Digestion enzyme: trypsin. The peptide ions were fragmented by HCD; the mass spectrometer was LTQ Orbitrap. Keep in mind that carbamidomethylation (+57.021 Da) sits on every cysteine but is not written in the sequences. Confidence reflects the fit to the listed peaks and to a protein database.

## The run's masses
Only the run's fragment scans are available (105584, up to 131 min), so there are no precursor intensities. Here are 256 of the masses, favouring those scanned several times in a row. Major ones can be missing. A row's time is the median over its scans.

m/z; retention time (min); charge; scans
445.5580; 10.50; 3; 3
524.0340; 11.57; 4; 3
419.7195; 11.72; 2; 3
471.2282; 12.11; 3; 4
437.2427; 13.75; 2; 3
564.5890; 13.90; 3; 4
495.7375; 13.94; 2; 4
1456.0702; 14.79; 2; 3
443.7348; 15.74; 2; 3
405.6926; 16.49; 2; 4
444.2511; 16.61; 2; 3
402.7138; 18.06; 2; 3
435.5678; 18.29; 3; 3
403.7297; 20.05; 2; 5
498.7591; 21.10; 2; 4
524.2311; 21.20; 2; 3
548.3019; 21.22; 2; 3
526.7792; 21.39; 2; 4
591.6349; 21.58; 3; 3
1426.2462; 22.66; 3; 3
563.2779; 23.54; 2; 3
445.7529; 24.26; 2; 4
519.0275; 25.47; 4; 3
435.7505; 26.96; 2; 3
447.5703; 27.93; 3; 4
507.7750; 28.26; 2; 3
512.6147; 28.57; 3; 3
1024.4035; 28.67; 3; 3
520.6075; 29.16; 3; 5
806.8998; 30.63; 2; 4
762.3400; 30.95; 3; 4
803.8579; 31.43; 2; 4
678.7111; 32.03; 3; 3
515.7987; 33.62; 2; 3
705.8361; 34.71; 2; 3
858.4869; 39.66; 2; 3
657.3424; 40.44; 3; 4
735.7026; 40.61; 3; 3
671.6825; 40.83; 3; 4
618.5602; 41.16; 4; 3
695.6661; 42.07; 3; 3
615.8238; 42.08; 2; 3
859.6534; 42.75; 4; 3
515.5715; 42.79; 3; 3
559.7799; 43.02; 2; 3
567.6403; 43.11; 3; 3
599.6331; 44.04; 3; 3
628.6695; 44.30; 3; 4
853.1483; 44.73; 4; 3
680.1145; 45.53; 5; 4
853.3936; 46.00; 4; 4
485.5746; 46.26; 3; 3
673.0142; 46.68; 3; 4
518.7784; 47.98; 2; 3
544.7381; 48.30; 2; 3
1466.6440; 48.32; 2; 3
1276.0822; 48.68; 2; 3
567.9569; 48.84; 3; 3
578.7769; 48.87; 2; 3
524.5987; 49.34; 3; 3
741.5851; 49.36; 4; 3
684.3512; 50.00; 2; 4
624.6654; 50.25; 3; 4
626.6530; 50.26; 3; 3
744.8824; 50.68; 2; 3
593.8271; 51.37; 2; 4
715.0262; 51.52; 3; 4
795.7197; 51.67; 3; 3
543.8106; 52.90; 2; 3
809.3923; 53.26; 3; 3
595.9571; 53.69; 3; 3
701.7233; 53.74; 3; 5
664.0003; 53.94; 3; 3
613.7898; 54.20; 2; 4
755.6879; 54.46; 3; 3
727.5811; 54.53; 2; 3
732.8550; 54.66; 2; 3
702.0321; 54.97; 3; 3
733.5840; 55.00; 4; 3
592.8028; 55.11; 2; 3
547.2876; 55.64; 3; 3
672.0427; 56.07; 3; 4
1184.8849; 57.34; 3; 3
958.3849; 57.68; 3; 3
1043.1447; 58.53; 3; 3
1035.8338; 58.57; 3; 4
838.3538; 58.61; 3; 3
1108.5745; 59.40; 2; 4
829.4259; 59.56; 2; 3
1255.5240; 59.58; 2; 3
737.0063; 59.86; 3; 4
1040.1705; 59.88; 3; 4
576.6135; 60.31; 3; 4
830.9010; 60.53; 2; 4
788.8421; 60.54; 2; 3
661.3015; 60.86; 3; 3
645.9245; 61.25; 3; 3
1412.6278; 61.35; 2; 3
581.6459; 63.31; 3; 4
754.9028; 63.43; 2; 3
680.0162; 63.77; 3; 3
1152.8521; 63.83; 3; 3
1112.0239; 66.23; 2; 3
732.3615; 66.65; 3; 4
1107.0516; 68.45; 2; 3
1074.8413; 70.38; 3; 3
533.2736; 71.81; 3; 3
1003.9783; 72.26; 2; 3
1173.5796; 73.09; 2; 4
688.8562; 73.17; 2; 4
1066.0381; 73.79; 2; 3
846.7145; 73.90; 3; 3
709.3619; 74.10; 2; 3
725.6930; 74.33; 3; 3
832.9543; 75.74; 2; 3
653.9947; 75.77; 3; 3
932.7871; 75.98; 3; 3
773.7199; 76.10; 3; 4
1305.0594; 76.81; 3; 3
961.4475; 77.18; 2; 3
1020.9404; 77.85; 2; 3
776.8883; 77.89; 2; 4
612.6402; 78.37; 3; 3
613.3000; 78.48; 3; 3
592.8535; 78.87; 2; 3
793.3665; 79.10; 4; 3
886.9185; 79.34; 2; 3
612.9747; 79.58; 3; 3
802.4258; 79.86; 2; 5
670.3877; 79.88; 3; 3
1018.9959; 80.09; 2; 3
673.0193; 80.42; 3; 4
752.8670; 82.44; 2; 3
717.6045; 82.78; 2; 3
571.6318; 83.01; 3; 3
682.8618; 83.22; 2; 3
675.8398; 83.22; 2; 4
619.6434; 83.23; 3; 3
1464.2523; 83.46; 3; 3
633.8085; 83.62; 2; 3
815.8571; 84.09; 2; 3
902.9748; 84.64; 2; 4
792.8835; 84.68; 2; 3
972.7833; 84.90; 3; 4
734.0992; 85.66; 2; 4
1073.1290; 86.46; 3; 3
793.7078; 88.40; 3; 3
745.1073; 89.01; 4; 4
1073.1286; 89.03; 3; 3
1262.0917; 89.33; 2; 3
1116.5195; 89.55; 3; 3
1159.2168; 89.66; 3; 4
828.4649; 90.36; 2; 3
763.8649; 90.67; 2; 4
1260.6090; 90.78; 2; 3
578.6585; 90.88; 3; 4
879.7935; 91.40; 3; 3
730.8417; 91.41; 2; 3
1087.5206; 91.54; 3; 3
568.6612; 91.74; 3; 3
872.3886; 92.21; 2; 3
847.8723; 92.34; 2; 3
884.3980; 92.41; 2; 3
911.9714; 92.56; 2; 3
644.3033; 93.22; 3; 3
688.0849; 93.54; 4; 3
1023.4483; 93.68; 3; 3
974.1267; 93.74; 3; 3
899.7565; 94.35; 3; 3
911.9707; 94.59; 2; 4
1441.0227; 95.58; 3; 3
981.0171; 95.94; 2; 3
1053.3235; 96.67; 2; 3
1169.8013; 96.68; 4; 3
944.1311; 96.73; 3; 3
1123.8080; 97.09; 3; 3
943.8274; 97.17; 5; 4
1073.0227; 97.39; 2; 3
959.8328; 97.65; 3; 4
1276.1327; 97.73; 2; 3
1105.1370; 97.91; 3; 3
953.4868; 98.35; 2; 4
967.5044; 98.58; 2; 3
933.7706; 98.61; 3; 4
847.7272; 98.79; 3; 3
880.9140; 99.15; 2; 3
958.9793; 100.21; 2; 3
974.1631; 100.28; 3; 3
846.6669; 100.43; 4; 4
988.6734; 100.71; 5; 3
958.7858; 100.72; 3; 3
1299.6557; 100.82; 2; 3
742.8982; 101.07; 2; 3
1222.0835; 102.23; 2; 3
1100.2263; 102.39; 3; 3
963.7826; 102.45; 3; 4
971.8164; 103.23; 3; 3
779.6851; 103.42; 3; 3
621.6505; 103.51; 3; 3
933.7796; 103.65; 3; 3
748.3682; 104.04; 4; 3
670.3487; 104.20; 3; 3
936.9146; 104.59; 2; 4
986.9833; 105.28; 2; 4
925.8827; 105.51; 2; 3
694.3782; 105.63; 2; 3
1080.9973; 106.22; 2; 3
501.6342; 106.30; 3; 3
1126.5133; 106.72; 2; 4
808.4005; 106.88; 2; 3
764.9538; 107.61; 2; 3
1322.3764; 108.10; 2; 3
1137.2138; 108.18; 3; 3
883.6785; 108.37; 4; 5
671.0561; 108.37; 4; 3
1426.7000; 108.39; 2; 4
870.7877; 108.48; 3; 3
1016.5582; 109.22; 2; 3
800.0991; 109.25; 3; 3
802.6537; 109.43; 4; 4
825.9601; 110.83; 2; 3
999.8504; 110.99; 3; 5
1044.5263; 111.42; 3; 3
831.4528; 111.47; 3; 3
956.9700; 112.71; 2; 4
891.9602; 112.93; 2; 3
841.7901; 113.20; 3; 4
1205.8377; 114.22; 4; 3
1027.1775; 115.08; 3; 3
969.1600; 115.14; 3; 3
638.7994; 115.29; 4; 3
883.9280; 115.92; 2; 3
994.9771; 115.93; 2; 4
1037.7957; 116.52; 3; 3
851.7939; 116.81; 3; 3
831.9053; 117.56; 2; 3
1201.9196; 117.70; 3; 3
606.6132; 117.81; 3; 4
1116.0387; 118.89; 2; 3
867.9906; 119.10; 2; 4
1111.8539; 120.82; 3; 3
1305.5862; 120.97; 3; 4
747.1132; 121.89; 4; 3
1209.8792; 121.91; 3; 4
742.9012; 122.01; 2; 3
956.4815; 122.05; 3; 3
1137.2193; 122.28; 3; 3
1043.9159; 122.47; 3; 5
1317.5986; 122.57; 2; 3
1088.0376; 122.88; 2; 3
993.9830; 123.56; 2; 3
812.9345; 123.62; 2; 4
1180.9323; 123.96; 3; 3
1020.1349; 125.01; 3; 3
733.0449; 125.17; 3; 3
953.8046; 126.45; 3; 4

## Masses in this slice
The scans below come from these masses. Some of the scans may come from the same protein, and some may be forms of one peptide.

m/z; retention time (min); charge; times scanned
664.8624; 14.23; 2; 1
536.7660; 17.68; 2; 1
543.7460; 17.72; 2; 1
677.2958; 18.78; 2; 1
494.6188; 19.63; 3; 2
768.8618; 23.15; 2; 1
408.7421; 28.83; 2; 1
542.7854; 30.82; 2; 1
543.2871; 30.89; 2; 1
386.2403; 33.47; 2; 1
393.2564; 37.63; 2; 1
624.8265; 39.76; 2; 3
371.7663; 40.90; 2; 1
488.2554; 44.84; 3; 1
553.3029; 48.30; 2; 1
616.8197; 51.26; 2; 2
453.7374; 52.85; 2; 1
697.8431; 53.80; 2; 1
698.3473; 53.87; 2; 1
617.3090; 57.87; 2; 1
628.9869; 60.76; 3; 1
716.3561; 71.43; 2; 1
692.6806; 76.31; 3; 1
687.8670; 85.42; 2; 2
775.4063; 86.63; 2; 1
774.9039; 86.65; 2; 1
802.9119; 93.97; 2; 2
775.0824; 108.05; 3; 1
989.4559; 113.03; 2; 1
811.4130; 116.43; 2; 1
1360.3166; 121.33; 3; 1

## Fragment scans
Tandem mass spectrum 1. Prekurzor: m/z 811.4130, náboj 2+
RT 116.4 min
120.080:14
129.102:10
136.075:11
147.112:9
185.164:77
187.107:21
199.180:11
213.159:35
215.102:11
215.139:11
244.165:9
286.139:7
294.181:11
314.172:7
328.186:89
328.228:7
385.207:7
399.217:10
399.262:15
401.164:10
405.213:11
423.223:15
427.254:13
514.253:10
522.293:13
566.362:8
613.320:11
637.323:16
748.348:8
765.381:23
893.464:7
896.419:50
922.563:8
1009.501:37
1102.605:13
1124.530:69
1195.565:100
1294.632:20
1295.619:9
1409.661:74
Best hit: LVDVADLMQDVEFK - 99%
Peak assignments: 147.112 = y1, 294.181 = y2, 423.223 = y3, 522.293 = y4, 637.323 = y5, 765.381 = y6, 896.419 = y7, 1009.501 = y8, 1124.530 = y9, 1195.565 = y10, 1294.632 = y11, 1409.661 = y12, 213.159 = b2, 328.186 = b3, 427.254 = b4, 613.320 = b6, 129.102 = y1-H2O, 405.213 = y3-H2O, 748.348 = y6-NH3, 185.164 = a2, 399.262 = a4, 187.107 = internal VD-CO, 215.102 = internal VD, 286.139 = internal DVA, 314.172 = internal VDV, 385.207 = internal VDVA, 401.164 = internal DVAD, 120.080 = imm F

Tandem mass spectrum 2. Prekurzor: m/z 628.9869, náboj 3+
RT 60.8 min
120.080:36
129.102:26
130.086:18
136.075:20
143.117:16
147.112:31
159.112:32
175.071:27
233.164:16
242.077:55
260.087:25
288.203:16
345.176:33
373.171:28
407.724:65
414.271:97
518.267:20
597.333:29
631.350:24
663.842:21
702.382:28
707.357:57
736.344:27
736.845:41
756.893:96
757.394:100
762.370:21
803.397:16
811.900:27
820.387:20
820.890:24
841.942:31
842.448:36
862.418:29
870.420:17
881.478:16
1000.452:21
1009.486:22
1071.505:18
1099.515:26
Best hit: DSGIVSHLFDERDPAVK - 99%
Peak assignments: 147.112 = y1, 159.112 = y3 2+, 414.271 = y4, 407.724 = y7 2+, 663.842 = y11 2+, 707.357 = y12 2+, 756.893 = y13 2+, 841.942 = y15 2+, 260.087 = b3, 373.171 = b4, 1071.505 = b10, 736.344 = b13 2+, 820.387 = b15 2+, 129.102 = y1-H2O, 130.086 = y1-NH3, 242.077 = b3-H2O, 175.071 = a2, 345.176 = a4, 120.080 = imm F, 736.845 = b13 2+ iso1, 757.394 = y13 2+ iso1, 820.890 = b15 2+ iso1, 842.448 = y15 2+ iso1

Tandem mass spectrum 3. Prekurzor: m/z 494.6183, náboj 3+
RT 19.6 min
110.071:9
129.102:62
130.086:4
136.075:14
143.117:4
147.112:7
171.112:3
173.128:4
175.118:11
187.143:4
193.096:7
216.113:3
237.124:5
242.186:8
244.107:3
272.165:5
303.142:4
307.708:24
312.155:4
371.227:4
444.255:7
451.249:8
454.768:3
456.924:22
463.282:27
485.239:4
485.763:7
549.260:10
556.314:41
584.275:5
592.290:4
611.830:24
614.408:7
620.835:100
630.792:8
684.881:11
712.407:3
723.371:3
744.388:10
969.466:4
Best hit: LKEGEPVDVAIRR - 99%
Peak assignments: 175.118 = y1, 614.408 = y5, 307.708 = y5 2+, 463.282 = y8 2+, 556.314 = y10 2+, 620.835 = y11 2+, 684.881 = y12 2+, 456.924 = y12 3+, 242.186 = b2, 371.227 = b3, 712.407 = y6-NH3, 454.768 = y8-NH3 2+, 611.830 = y11-H2O 2+, 143.117 = internal VA-CO, 171.112 = internal VA, 312.155 = internal PVD

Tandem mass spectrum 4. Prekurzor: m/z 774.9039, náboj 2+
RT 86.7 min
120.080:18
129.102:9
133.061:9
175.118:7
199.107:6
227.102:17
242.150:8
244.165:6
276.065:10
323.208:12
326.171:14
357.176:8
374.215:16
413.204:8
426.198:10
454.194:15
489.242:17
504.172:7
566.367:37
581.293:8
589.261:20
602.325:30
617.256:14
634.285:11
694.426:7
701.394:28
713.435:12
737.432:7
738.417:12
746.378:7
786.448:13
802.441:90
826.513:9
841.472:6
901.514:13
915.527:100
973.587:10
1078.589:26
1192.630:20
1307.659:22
Best hit: AGIDNYLTVLDAQR - 99%
Peak assignments: 175.118 = y1, 374.215 = y3, 489.242 = y4, 602.325 = y5, 701.394 = y6, 802.441 = y7, 915.527 = y8, 1078.589 = y9, 1192.630 = y10, 1307.659 = y11, 242.150 = b3, 357.176 = b4, 634.285 = b6, 454.194 = b5-NH3, 617.256 = b6-NH3

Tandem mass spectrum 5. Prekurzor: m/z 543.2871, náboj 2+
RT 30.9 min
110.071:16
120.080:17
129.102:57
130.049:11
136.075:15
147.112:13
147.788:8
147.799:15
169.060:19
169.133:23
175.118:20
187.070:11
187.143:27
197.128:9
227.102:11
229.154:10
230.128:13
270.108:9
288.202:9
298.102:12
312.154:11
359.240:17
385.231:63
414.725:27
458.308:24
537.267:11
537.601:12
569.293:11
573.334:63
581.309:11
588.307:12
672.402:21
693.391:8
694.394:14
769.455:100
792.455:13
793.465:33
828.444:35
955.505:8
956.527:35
Best hit: EGEPVDVAIR via the M+1 peak - 99%
Peak assignments: 175.118 = y1, 288.202 = y2, 359.240 = y3, 458.308 = y4, 573.334 = y5, 672.402 = y6, 769.455 = y7, 385.231 = y7 2+, 187.070 = b2, 169.060 = b2-H2O, 298.102 = b3-H2O, 169.133 = internal PV-CO, 197.128 = internal PV, 227.102 = internal EP, 312.154 = internal PVD

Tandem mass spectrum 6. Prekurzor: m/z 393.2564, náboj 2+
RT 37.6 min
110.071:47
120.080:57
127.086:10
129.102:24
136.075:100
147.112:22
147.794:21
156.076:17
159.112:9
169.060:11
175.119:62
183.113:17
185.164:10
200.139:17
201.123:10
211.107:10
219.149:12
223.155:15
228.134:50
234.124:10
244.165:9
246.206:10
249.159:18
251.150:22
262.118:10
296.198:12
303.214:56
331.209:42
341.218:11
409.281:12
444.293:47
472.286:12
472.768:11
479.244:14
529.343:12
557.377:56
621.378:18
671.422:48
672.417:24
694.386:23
Best hit: INLIVGR via the M+1 peak - 98%
Peak assignments: 175.119 = y1, 331.209 = y3, 444.293 = y4, 557.377 = y5, 671.422 = y6, 228.134 = b2, 341.218 = b3, 211.107 = b2-NH3, 200.139 = a2

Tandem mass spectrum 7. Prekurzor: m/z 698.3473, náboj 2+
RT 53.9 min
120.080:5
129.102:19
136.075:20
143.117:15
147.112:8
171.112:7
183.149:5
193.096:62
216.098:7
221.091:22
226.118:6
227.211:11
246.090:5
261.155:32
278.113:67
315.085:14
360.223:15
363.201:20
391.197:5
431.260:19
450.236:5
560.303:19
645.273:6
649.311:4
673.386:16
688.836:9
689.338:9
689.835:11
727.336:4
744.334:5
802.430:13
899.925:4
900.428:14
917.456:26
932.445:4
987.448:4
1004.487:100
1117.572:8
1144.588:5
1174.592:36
Best hit: GYGLSDEIEAVNK via the M+1 peak - 99%
Peak assignments: 147.112 = y1, 261.155 = y2, 360.223 = y3, 431.260 = y4, 560.303 = y5, 673.386 = y6, 802.430 = y7, 917.456 = y8, 1004.487 = y9, 1117.572 = y10, 1174.592 = y11, 221.091 = b2, 278.113 = b3, 391.197 = b4, 129.102 = y1-H2O, 900.428 = y8-NH3, 193.096 = a2, 363.201 = a4, 688.836 = precursor-H2O 2+, 143.117 = internal GL-CO, 171.112 = internal GL, 136.075 = imm Y, 689.338 = precursor-H2O 2+ iso1, 689.835 = precursor-H2O 2+ iso2

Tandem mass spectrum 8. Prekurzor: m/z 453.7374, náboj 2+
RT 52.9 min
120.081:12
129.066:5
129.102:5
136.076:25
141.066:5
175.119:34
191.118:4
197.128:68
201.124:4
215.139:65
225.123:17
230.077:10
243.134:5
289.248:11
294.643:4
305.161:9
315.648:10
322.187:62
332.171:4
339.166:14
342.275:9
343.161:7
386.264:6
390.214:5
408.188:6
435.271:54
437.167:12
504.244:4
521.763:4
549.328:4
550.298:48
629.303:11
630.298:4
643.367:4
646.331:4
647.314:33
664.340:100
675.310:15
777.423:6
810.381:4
Best hit: ELNDLFR - 99%
Peak assignments: 175.119 = y1, 322.187 = y2, 435.271 = y3, 550.298 = y4, 664.340 = y5, 777.423 = y6, 243.134 = b2, 305.161 = y2-NH3, 646.331 = y5-H2O, 647.314 = y5-NH3, 225.123 = b2-H2O, 339.166 = b3-H2O, 215.139 = a2, 230.077 = internal ND, 343.161 = internal LND, 120.081 = imm F

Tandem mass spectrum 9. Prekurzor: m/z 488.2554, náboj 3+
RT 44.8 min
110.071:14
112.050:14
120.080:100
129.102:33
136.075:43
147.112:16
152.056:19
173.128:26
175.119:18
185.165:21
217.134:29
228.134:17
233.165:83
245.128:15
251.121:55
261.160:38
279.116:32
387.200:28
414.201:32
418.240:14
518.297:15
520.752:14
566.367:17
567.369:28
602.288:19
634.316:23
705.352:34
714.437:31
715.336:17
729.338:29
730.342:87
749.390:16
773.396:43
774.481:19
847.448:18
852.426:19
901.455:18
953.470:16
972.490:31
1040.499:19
Best hit: MFIVAGAPAHSSFK - 90%
Peak assignments: 147.112 = y1, 773.396 = y7, 387.200 = y7 2+, 901.455 = y9, 972.490 = y10, 279.116 = b2, 129.102 = y1-H2O, 414.201 = y8-NH3 2+, 251.121 = a2, 228.134 = internal VAG, 110.071 = imm H, 120.080 = imm F

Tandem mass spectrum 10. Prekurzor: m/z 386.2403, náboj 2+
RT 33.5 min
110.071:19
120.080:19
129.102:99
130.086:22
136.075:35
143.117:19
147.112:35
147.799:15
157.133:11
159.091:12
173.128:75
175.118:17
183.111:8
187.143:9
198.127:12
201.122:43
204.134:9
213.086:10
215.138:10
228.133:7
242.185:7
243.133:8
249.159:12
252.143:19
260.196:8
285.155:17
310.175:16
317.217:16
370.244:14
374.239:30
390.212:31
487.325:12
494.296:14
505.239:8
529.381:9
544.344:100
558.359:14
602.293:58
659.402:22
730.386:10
Best hit: GGIGLGGLK - 99%
Peak assignments: 147.112 = y1, 260.196 = y2, 317.217 = y3, 374.239 = y4, 487.325 = y5, 544.344 = y6, 228.133 = b3, 285.155 = b4, 129.102 = y1-H2O, 130.086 = y1-NH3, 242.185 = y2-H2O

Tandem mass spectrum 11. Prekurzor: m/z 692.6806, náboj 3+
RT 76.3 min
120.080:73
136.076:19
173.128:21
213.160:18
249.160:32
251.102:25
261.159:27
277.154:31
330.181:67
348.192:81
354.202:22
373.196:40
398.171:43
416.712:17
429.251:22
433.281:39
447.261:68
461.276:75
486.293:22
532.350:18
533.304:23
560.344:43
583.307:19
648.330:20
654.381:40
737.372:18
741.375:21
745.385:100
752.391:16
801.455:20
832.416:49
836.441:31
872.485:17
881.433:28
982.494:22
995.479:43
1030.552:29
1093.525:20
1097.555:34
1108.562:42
Best hit: IGAVHCVVFGGFSPDSLASR - 90%
Peak assignments: 533.304 = y5, 648.330 = y6, 745.385 = y7, 373.196 = y7 2+, 832.416 = y8, 416.712 = y8 2+, 1093.525 = y11, 737.372 = b7, 836.441 = b8, 1097.555 = b11, 120.080 = imm F
Likely also present: LYLNETFSELR [z=2] - 277.154 = b2, 752.391 = y6, 881.433 = y7, 995.479 = y8, 1108.562 = y9

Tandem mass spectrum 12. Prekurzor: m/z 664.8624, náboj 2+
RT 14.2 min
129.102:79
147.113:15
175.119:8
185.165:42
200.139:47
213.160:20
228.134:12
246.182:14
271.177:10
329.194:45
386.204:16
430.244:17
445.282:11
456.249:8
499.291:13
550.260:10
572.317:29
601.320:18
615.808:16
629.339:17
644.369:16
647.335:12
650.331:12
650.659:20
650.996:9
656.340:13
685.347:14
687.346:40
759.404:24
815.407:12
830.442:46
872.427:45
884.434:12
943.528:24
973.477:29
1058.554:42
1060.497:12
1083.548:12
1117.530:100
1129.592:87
Best hit: AKADLADAQAQVK - 99%
Peak assignments: 147.113 = y1, 246.182 = y2, 445.282 = y4, 644.369 = y6, 759.404 = y7, 830.442 = y8, 943.528 = y9, 1058.554 = y10, 1129.592 = y11, 629.339 = y12 2+, 200.139 = b2, 271.177 = b3, 386.204 = b4, 499.291 = b5, 685.347 = b7, 884.434 = b9, 1083.548 = b11, 129.102 = y1-H2O, 656.340 = precursor-NH3 2+, 228.134 = internal QV

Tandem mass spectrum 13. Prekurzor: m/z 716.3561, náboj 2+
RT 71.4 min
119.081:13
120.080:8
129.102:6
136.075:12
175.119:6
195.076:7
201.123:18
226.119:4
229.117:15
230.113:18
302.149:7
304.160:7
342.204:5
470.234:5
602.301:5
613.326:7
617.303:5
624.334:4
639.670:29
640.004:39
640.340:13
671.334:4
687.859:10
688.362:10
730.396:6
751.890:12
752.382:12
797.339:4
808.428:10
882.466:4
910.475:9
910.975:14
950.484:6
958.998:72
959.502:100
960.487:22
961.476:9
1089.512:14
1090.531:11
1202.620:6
Best hit: DLIETELFGHEK via the M+1 peak - 90%
Peak assignments: 470.234 = y4, 617.303 = y5, 730.396 = y6, 960.487 = y8, 1089.512 = y9, 1202.620 = y10, 229.117 = b2, 342.204 = b3, 961.476 = b8, 129.102 = y1-H2O, 201.123 = a2, 120.080 = imm F

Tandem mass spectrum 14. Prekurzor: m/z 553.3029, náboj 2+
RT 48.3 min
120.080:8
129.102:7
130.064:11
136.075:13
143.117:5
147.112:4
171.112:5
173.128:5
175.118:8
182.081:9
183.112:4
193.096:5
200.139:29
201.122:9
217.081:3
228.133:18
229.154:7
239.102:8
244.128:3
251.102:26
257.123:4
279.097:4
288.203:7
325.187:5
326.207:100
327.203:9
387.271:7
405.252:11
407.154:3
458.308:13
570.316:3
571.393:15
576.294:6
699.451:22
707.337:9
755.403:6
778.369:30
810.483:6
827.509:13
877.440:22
Best hit: DYQQLAVIR - 99%
Peak assignments: 175.118 = y1, 288.203 = y2, 387.271 = y3, 458.308 = y4, 571.393 = y5, 699.451 = y6, 827.509 = y7, 279.097 = b2, 407.154 = b3, 810.483 = y7-NH3, 251.102 = a2, 136.075 = imm Y

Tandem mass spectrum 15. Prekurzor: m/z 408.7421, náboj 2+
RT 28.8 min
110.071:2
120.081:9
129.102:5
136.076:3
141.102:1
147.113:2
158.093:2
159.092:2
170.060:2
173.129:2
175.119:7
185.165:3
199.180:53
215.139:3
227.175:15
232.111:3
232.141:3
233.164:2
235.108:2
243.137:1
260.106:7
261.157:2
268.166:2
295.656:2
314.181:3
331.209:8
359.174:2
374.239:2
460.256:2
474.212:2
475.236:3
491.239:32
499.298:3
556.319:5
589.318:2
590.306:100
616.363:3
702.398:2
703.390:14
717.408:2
Best hit: LIVCVGR - 99%
Peak assignments: 175.119 = y1, 232.141 = y2, 331.209 = y3, 491.239 = y4, 590.306 = y5, 295.656 = y5 2+, 703.390 = y6, 227.175 = b2, 158.093 = y1-NH3, 314.181 = y3-NH3, 474.212 = y4-NH3, 199.180 = a2, 232.111 = internal VC-CO, 260.106 = internal VC, 359.174 = internal VCV

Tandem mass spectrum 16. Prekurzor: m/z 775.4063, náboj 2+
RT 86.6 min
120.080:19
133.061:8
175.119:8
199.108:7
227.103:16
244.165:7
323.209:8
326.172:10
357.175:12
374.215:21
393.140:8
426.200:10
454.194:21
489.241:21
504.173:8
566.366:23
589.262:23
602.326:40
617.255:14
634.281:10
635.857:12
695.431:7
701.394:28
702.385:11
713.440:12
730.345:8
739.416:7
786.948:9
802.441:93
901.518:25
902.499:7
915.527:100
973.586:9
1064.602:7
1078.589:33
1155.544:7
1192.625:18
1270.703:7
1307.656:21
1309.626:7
Best hit: AGIDNYLTVLDAQR via the M+1 peak - 99%
Peak assignments: 175.119 = y1, 374.215 = y3, 489.241 = y4, 602.326 = y5, 701.394 = y6, 802.441 = y7, 915.527 = y8, 1078.589 = y9, 1192.625 = y10, 1307.656 = y11, 357.175 = b4, 634.281 = b6, 454.194 = b5-NH3, 617.255 = b6-NH3, 730.345 = b7-NH3, 393.140 = internal DNY

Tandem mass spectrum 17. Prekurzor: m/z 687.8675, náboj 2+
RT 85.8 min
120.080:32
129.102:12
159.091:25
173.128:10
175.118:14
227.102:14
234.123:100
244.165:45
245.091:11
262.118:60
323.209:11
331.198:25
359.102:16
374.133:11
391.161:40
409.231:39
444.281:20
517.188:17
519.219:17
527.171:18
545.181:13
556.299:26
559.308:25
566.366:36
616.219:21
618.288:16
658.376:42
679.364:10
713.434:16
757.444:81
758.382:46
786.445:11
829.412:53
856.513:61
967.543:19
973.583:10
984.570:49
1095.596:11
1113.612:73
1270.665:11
Best hit: NFEQVVVDLSPK - 99%
Peak assignments: 244.165 = y2, 331.198 = y3, 444.281 = y4, 559.308 = y5, 658.376 = y6, 757.444 = y7, 856.513 = y8, 984.570 = y9, 1113.612 = y10, 262.118 = b2, 391.161 = b3, 519.219 = b4, 618.288 = b5, 129.102 = y1-H2O, 967.543 = y9-NH3, 1095.596 = y10-H2O, 245.091 = b2-NH3, 374.133 = b3-NH3, 234.123 = a2, 120.080 = imm F

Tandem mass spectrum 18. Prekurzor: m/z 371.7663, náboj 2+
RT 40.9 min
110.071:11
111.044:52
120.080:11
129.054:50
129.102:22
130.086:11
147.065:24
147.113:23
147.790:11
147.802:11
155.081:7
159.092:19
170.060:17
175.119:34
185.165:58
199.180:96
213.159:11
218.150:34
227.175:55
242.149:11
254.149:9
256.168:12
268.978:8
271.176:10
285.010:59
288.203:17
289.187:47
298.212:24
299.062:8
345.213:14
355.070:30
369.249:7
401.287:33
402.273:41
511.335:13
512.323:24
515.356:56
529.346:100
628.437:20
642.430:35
Best hit: LIAALLK via the M+1 peak - 95%
Peak assignments: 147.113 = y1, 515.356 = y5, 628.437 = y6, 227.175 = b2, 298.212 = b3, 369.249 = b4, 129.102 = y1-H2O, 130.086 = y1-NH3, 199.180 = a2

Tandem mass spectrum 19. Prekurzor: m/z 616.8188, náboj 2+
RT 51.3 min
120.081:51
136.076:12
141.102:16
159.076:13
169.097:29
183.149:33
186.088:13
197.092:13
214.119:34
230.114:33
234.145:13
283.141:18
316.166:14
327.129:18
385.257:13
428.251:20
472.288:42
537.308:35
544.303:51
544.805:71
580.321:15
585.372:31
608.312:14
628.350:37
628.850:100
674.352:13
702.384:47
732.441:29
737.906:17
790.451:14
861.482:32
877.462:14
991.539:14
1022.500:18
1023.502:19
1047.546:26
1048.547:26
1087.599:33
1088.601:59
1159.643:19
Best hit: ANGEEFISPLR - 99%
Peak assignments: 385.257 = y3, 472.288 = y4, 585.372 = y5, 732.441 = y6, 861.482 = y7, 1047.546 = y9, 186.088 = b2, 120.081 = imm F, 1048.547 = y9 iso1

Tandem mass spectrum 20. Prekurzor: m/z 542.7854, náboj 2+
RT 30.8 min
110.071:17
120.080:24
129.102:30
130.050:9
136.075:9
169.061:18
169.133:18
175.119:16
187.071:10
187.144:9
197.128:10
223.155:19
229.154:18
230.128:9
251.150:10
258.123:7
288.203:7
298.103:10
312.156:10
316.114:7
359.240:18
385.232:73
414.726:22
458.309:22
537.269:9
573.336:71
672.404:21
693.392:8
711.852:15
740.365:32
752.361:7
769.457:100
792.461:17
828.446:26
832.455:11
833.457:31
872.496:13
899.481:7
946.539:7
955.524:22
Best hit: EGEPVDVAIR - 99%
Peak assignments: 175.119 = y1, 288.203 = y2, 359.240 = y3, 458.309 = y4, 573.336 = y5, 672.404 = y6, 769.457 = y7, 385.232 = y7 2+, 955.524 = y9, 187.071 = b2, 316.114 = b3, 169.061 = b2-H2O, 298.103 = b3-H2O, 169.133 = internal PV-CO, 197.128 = internal PV, 312.156 = internal PVD

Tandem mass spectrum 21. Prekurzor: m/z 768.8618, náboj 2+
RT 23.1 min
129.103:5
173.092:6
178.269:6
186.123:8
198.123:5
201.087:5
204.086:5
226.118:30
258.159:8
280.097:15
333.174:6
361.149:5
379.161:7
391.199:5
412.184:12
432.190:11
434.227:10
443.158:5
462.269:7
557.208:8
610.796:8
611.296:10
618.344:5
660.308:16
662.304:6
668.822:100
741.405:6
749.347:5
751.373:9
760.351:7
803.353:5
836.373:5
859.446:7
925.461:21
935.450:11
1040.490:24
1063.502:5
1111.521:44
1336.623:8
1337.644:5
Best hit: AEPQADGSYAITGEK - 99%
Peak assignments: 333.174 = y3, 434.227 = y4, 618.344 = y6, 925.461 = y9, 1040.490 = y10, 1111.521 = y11, 1336.623 = y13, 668.822 = y13 2+, 201.087 = b2, 129.103 = y1-H2O, 611.296 = y12-H2O 2+, 660.308 = y13-NH3 2+, 173.092 = a2, 760.351 = precursor-NH3 2+, 198.123 = internal PQ-CO, 226.118 = internal PQ, 379.161 = internal GSYA, 412.184 = internal PQAD

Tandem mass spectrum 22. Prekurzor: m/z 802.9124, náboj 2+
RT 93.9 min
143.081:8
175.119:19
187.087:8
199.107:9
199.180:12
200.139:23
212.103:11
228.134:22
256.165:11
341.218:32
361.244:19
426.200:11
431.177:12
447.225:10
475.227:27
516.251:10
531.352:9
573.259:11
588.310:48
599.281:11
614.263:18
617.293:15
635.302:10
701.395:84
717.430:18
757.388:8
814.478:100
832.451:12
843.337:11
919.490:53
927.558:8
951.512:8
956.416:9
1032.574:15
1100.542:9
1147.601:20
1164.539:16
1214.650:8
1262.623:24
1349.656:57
Best hit: AAISDDISDWGITLK - 99%
Peak assignments: 361.244 = y3, 531.352 = y5, 717.430 = y6, 832.451 = y7, 919.490 = y8, 1032.574 = y9, 1147.601 = y10, 1262.623 = y11, 1349.656 = y12, 143.081 = b2, 256.165 = b3, 573.259 = b6, 431.177 = internal ISDD

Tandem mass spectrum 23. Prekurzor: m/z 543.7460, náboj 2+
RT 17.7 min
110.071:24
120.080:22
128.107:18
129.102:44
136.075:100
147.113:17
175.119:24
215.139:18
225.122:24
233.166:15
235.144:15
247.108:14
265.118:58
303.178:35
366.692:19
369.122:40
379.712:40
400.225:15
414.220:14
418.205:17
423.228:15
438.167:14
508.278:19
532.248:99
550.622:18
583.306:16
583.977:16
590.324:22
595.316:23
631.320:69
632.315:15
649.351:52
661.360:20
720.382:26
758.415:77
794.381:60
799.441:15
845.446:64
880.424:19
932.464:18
Best hit: EYYVNDAGR - 99%
Peak assignments: 175.119 = y1, 303.178 = y3, 418.205 = y4, 532.248 = y5, 631.320 = y6, 794.381 = y7, 438.167 = b3-H2O, 265.118 = a2, 136.075 = imm Y

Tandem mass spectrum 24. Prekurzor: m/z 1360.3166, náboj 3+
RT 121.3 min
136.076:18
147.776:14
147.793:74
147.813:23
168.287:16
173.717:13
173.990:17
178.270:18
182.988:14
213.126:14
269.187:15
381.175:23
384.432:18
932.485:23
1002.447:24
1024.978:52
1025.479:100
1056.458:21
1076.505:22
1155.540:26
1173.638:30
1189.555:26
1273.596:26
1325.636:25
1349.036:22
Best hit: GAFTGANTQRQGRFEQANGGTLFLDEIGDM[+15.9949]PFETQTR via the M+2 peak - 45% or GAFTGANTQRQGRFEQANGGTLFLDEIGDMP[+15.9949]FETQTR via the M+2 peak - 5% or GAFTGANTQRQGRFEQAN[+0.9840]GGTLFLDEIGDM[+15.9949]PFETQTR via the M+1 peak - 5%
Peak assignments (best match): 1025.479 = y8, 1189.555 = b12, 1024.978 = b20 2+, 1076.505 = y9-CH4SO, 1155.540 = y21-H2O 2+

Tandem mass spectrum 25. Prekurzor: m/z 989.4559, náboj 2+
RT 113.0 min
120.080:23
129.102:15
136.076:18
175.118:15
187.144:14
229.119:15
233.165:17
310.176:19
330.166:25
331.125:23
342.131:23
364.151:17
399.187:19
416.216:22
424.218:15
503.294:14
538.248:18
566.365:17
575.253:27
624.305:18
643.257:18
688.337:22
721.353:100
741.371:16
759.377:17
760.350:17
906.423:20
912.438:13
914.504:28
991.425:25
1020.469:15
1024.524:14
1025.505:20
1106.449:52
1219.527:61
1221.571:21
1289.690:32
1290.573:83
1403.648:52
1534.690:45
Best hit: AGSDIMLALDCASSEFYK - 90%
Peak assignments: 310.176 = y2, 760.350 = y6, 991.425 = y8, 1106.449 = y9, 1219.527 = y10, 1290.573 = y11, 1403.648 = y12, 1534.690 = y13, 331.125 = b4, 575.253 = b6, 688.337 = b7, 759.377 = b8, 129.102 = y1-H2O, 741.371 = b8-H2O, 229.119 = internal DI, 364.151 = internal SEF, 120.080 = imm F, 136.076 = imm Y

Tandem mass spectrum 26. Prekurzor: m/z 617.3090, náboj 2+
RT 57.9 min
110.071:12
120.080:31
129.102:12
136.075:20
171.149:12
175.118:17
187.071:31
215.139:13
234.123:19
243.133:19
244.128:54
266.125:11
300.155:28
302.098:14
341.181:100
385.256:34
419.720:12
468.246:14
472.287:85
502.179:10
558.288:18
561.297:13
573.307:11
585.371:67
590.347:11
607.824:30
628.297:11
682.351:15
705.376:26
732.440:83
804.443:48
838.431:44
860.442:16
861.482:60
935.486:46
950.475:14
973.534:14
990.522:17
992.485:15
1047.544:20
Relative to scan 19, the neutral mass is about 0.98 Da heavier. Shared peaks include that scan's y3, y4, y5, y6, y7 and y9. Moved by the same mass: that scan's b2 to 187.071.
Best hit: AN[+0.9840]GEEFISPLR - 98%
Peak assignments: 175.118 = y1, 385.256 = y3, 472.287 = y4, 585.371 = y5, 732.440 = y6, 861.482 = y7, 990.522 = y8, 1047.544 = y9, 187.071 = b2, 502.179 = b5, 302.098 = internal N[+0.9840]GE, 120.080 = imm F

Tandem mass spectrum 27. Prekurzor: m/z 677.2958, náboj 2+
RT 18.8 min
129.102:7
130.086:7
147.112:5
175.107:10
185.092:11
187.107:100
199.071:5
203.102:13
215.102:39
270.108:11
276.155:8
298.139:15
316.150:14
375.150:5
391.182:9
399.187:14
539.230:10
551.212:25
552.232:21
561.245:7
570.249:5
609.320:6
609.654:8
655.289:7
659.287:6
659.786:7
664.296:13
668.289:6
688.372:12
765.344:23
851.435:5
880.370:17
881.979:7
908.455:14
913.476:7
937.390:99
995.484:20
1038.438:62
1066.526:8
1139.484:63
Best hit: DVTTGDTLCDEK - 99%
Peak assignments: 147.112 = y1, 276.155 = y2, 391.182 = y3, 551.212 = y4, 664.296 = y5, 765.344 = y6, 880.370 = y7, 937.390 = y8, 1038.438 = y9, 1139.484 = y10, 570.249 = y10 2+, 215.102 = b2, 316.150 = b3, 129.102 = y1-H2O, 130.086 = y1-NH3, 561.245 = y10-H2O 2+, 298.139 = b3-H2O, 399.187 = b4-H2O, 187.107 = a2, 668.289 = precursor-H2O 2+, 175.107 = internal TT-CO, 185.092 = internal TT-H2O, 203.102 = internal TT, 375.150 = internal TTGD

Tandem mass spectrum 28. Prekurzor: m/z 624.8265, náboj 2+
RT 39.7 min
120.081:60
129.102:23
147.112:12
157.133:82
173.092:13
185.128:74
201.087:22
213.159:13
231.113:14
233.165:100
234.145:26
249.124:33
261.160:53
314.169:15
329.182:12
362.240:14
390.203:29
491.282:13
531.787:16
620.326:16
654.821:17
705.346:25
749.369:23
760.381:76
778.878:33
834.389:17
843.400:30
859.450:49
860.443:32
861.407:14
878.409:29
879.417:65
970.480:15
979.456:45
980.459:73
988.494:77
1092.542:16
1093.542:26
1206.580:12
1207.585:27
Best hit: FLEVGQEVEAK - 90%
Peak assignments: 147.112 = y1, 760.381 = y7, 859.450 = y8, 988.494 = y9, 261.160 = b2, 390.203 = b3, 129.102 = y1-H2O, 329.182 = y3-H2O, 970.480 = y9-H2O, 233.165 = a2, 120.081 = imm F
Likely also present: IAEFTTNLTEEEEKSK [z=3] - 185.128 = b2, 234.145 = y2, 314.169 = b3, 362.240 = y3, 491.282 = y4, 620.326 = y5, 749.369 = y6, 878.409 = y7, 979.456 = y8, 1092.542 = y9, 1206.580 = y10

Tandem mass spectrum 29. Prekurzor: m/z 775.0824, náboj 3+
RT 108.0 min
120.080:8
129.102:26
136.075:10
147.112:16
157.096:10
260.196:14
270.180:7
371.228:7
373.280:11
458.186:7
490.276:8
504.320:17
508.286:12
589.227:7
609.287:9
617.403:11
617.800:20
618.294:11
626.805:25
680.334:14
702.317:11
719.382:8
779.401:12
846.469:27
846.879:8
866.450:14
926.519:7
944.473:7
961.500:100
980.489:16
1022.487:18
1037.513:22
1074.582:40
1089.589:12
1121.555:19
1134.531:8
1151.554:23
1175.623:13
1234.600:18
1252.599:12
Best hit: LKGEVALTNYIVNEVQDVYR - 90%
Peak assignments: 680.334 = y5, 779.401 = y6, 1022.487 = y8, 1121.555 = y9, 926.519 = b9, 1089.589 = b10, 136.075 = imm Y

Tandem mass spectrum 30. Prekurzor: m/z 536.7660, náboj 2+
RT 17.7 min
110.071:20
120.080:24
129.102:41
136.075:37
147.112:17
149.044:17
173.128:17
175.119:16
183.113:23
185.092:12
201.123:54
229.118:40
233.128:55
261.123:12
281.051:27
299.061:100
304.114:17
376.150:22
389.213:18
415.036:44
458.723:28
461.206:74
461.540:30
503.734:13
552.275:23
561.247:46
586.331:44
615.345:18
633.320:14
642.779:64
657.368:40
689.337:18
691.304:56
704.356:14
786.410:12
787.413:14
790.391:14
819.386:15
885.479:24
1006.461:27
Best hit: VGPDASIEER - 90%
Peak assignments: 175.119 = y1, 633.320 = y5, 704.356 = y6, 819.386 = y7, 458.723 = y8 2+, 129.102 = a2

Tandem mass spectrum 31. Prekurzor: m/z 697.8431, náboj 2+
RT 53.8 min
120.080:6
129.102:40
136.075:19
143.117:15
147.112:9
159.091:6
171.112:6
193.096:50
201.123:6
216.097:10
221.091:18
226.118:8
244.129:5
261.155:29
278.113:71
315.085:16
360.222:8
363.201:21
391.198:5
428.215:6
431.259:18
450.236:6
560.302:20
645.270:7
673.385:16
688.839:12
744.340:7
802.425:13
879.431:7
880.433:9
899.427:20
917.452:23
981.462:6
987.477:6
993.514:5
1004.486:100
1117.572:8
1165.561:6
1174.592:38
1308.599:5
Best hit: GYGLSDEIEAVNK - 99%
Peak assignments: 147.112 = y1, 261.155 = y2, 360.222 = y3, 431.259 = y4, 560.302 = y5, 673.385 = y6, 802.425 = y7, 917.452 = y8, 1004.486 = y9, 1117.572 = y10, 1174.592 = y11, 221.091 = b2, 278.113 = b3, 391.198 = b4, 129.102 = y1-H2O, 244.129 = y2-NH3, 193.096 = a2, 363.201 = a4, 688.839 = precursor-H2O 2+, 143.117 = internal GL-CO, 171.112 = internal GL, 201.123 = internal LS, 136.075 = imm Y

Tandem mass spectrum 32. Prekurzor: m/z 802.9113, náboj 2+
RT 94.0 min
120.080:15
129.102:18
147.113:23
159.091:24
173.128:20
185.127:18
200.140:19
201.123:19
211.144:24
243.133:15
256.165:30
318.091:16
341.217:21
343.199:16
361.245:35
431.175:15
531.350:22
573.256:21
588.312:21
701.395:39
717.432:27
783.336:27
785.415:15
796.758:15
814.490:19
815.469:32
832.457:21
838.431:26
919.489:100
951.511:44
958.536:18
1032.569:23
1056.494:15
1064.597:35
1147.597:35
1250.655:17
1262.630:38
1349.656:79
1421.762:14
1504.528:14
Same precursor as scan 22 and at about the same time. Shared peaks include scan 22's y5, y6, y7, y8, y9, y10, y11 and y12.
Best hit: AAISDDISDWGITLK - 99%
Peak assignments: 147.113 = y1, 361.245 = y3, 531.350 = y5, 717.432 = y6, 832.457 = y7, 919.489 = y8, 1032.569 = y9, 1147.597 = y10, 1262.630 = y11, 1349.656 = y12, 256.165 = b3, 343.199 = b4, 573.256 = b6, 129.102 = y1-H2O, 173.128 = internal IS-CO, 185.127 = internal AI, 201.123 = internal IS, 318.091 = internal SDD, 431.175 = internal ISDD, 159.091 = imm W

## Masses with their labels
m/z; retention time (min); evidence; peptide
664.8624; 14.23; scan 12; AKADLADAQAQVK
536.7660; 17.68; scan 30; VGPDASIEER
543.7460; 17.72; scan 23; EYYVNDAGR
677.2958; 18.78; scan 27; DVTTGDTLCDEK
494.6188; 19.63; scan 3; LKEGEPVDVAIRR
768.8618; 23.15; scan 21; AEPQADGSYAITGEK
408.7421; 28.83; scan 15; LIVCVGR
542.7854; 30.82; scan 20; EGEPVDVAIR
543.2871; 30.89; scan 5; EGEPVDVAIR via the M+1 peak
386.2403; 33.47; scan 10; GGIGLGGLK
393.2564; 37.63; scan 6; INLIVGR via the M+1 peak
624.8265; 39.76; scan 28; FLEVGQEVEAK
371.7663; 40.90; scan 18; LIAALLK via the M+1 peak
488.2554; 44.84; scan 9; MFIVAGAPAHSSFK
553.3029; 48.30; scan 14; DYQQLAVIR
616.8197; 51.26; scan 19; ANGEEFISPLR
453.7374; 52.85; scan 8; ELNDLFR
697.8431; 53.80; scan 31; GYGLSDEIEAVNK
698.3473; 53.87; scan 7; GYGLSDEIEAVNK via the M+1 peak
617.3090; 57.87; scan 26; AN[+0.9840]GEEFISPLR
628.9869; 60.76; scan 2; DSGIVSHLFDERDPAVK
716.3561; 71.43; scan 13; DLIETELFGHEK via the M+1 peak
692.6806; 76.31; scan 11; IGAVHCVVFGGFSPDSLASR
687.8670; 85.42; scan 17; NFEQVVVDLSPK
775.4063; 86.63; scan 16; AGIDNYLTVLDAQR via the M+1 peak
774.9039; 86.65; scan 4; AGIDNYLTVLDAQR
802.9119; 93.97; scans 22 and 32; AAISDDISDWGITLK
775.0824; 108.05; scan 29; LKGEVALTNYIVNEVQDVYR
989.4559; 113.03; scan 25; AGSDIMLALDCASSEFYK
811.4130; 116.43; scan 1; LVDVADLMQDVEFK
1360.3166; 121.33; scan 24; GAFTGANTQRQGRFEQANGGTLFLDEIGDM[+15.9949]PFETQTR via the M+2 peak (only a guess)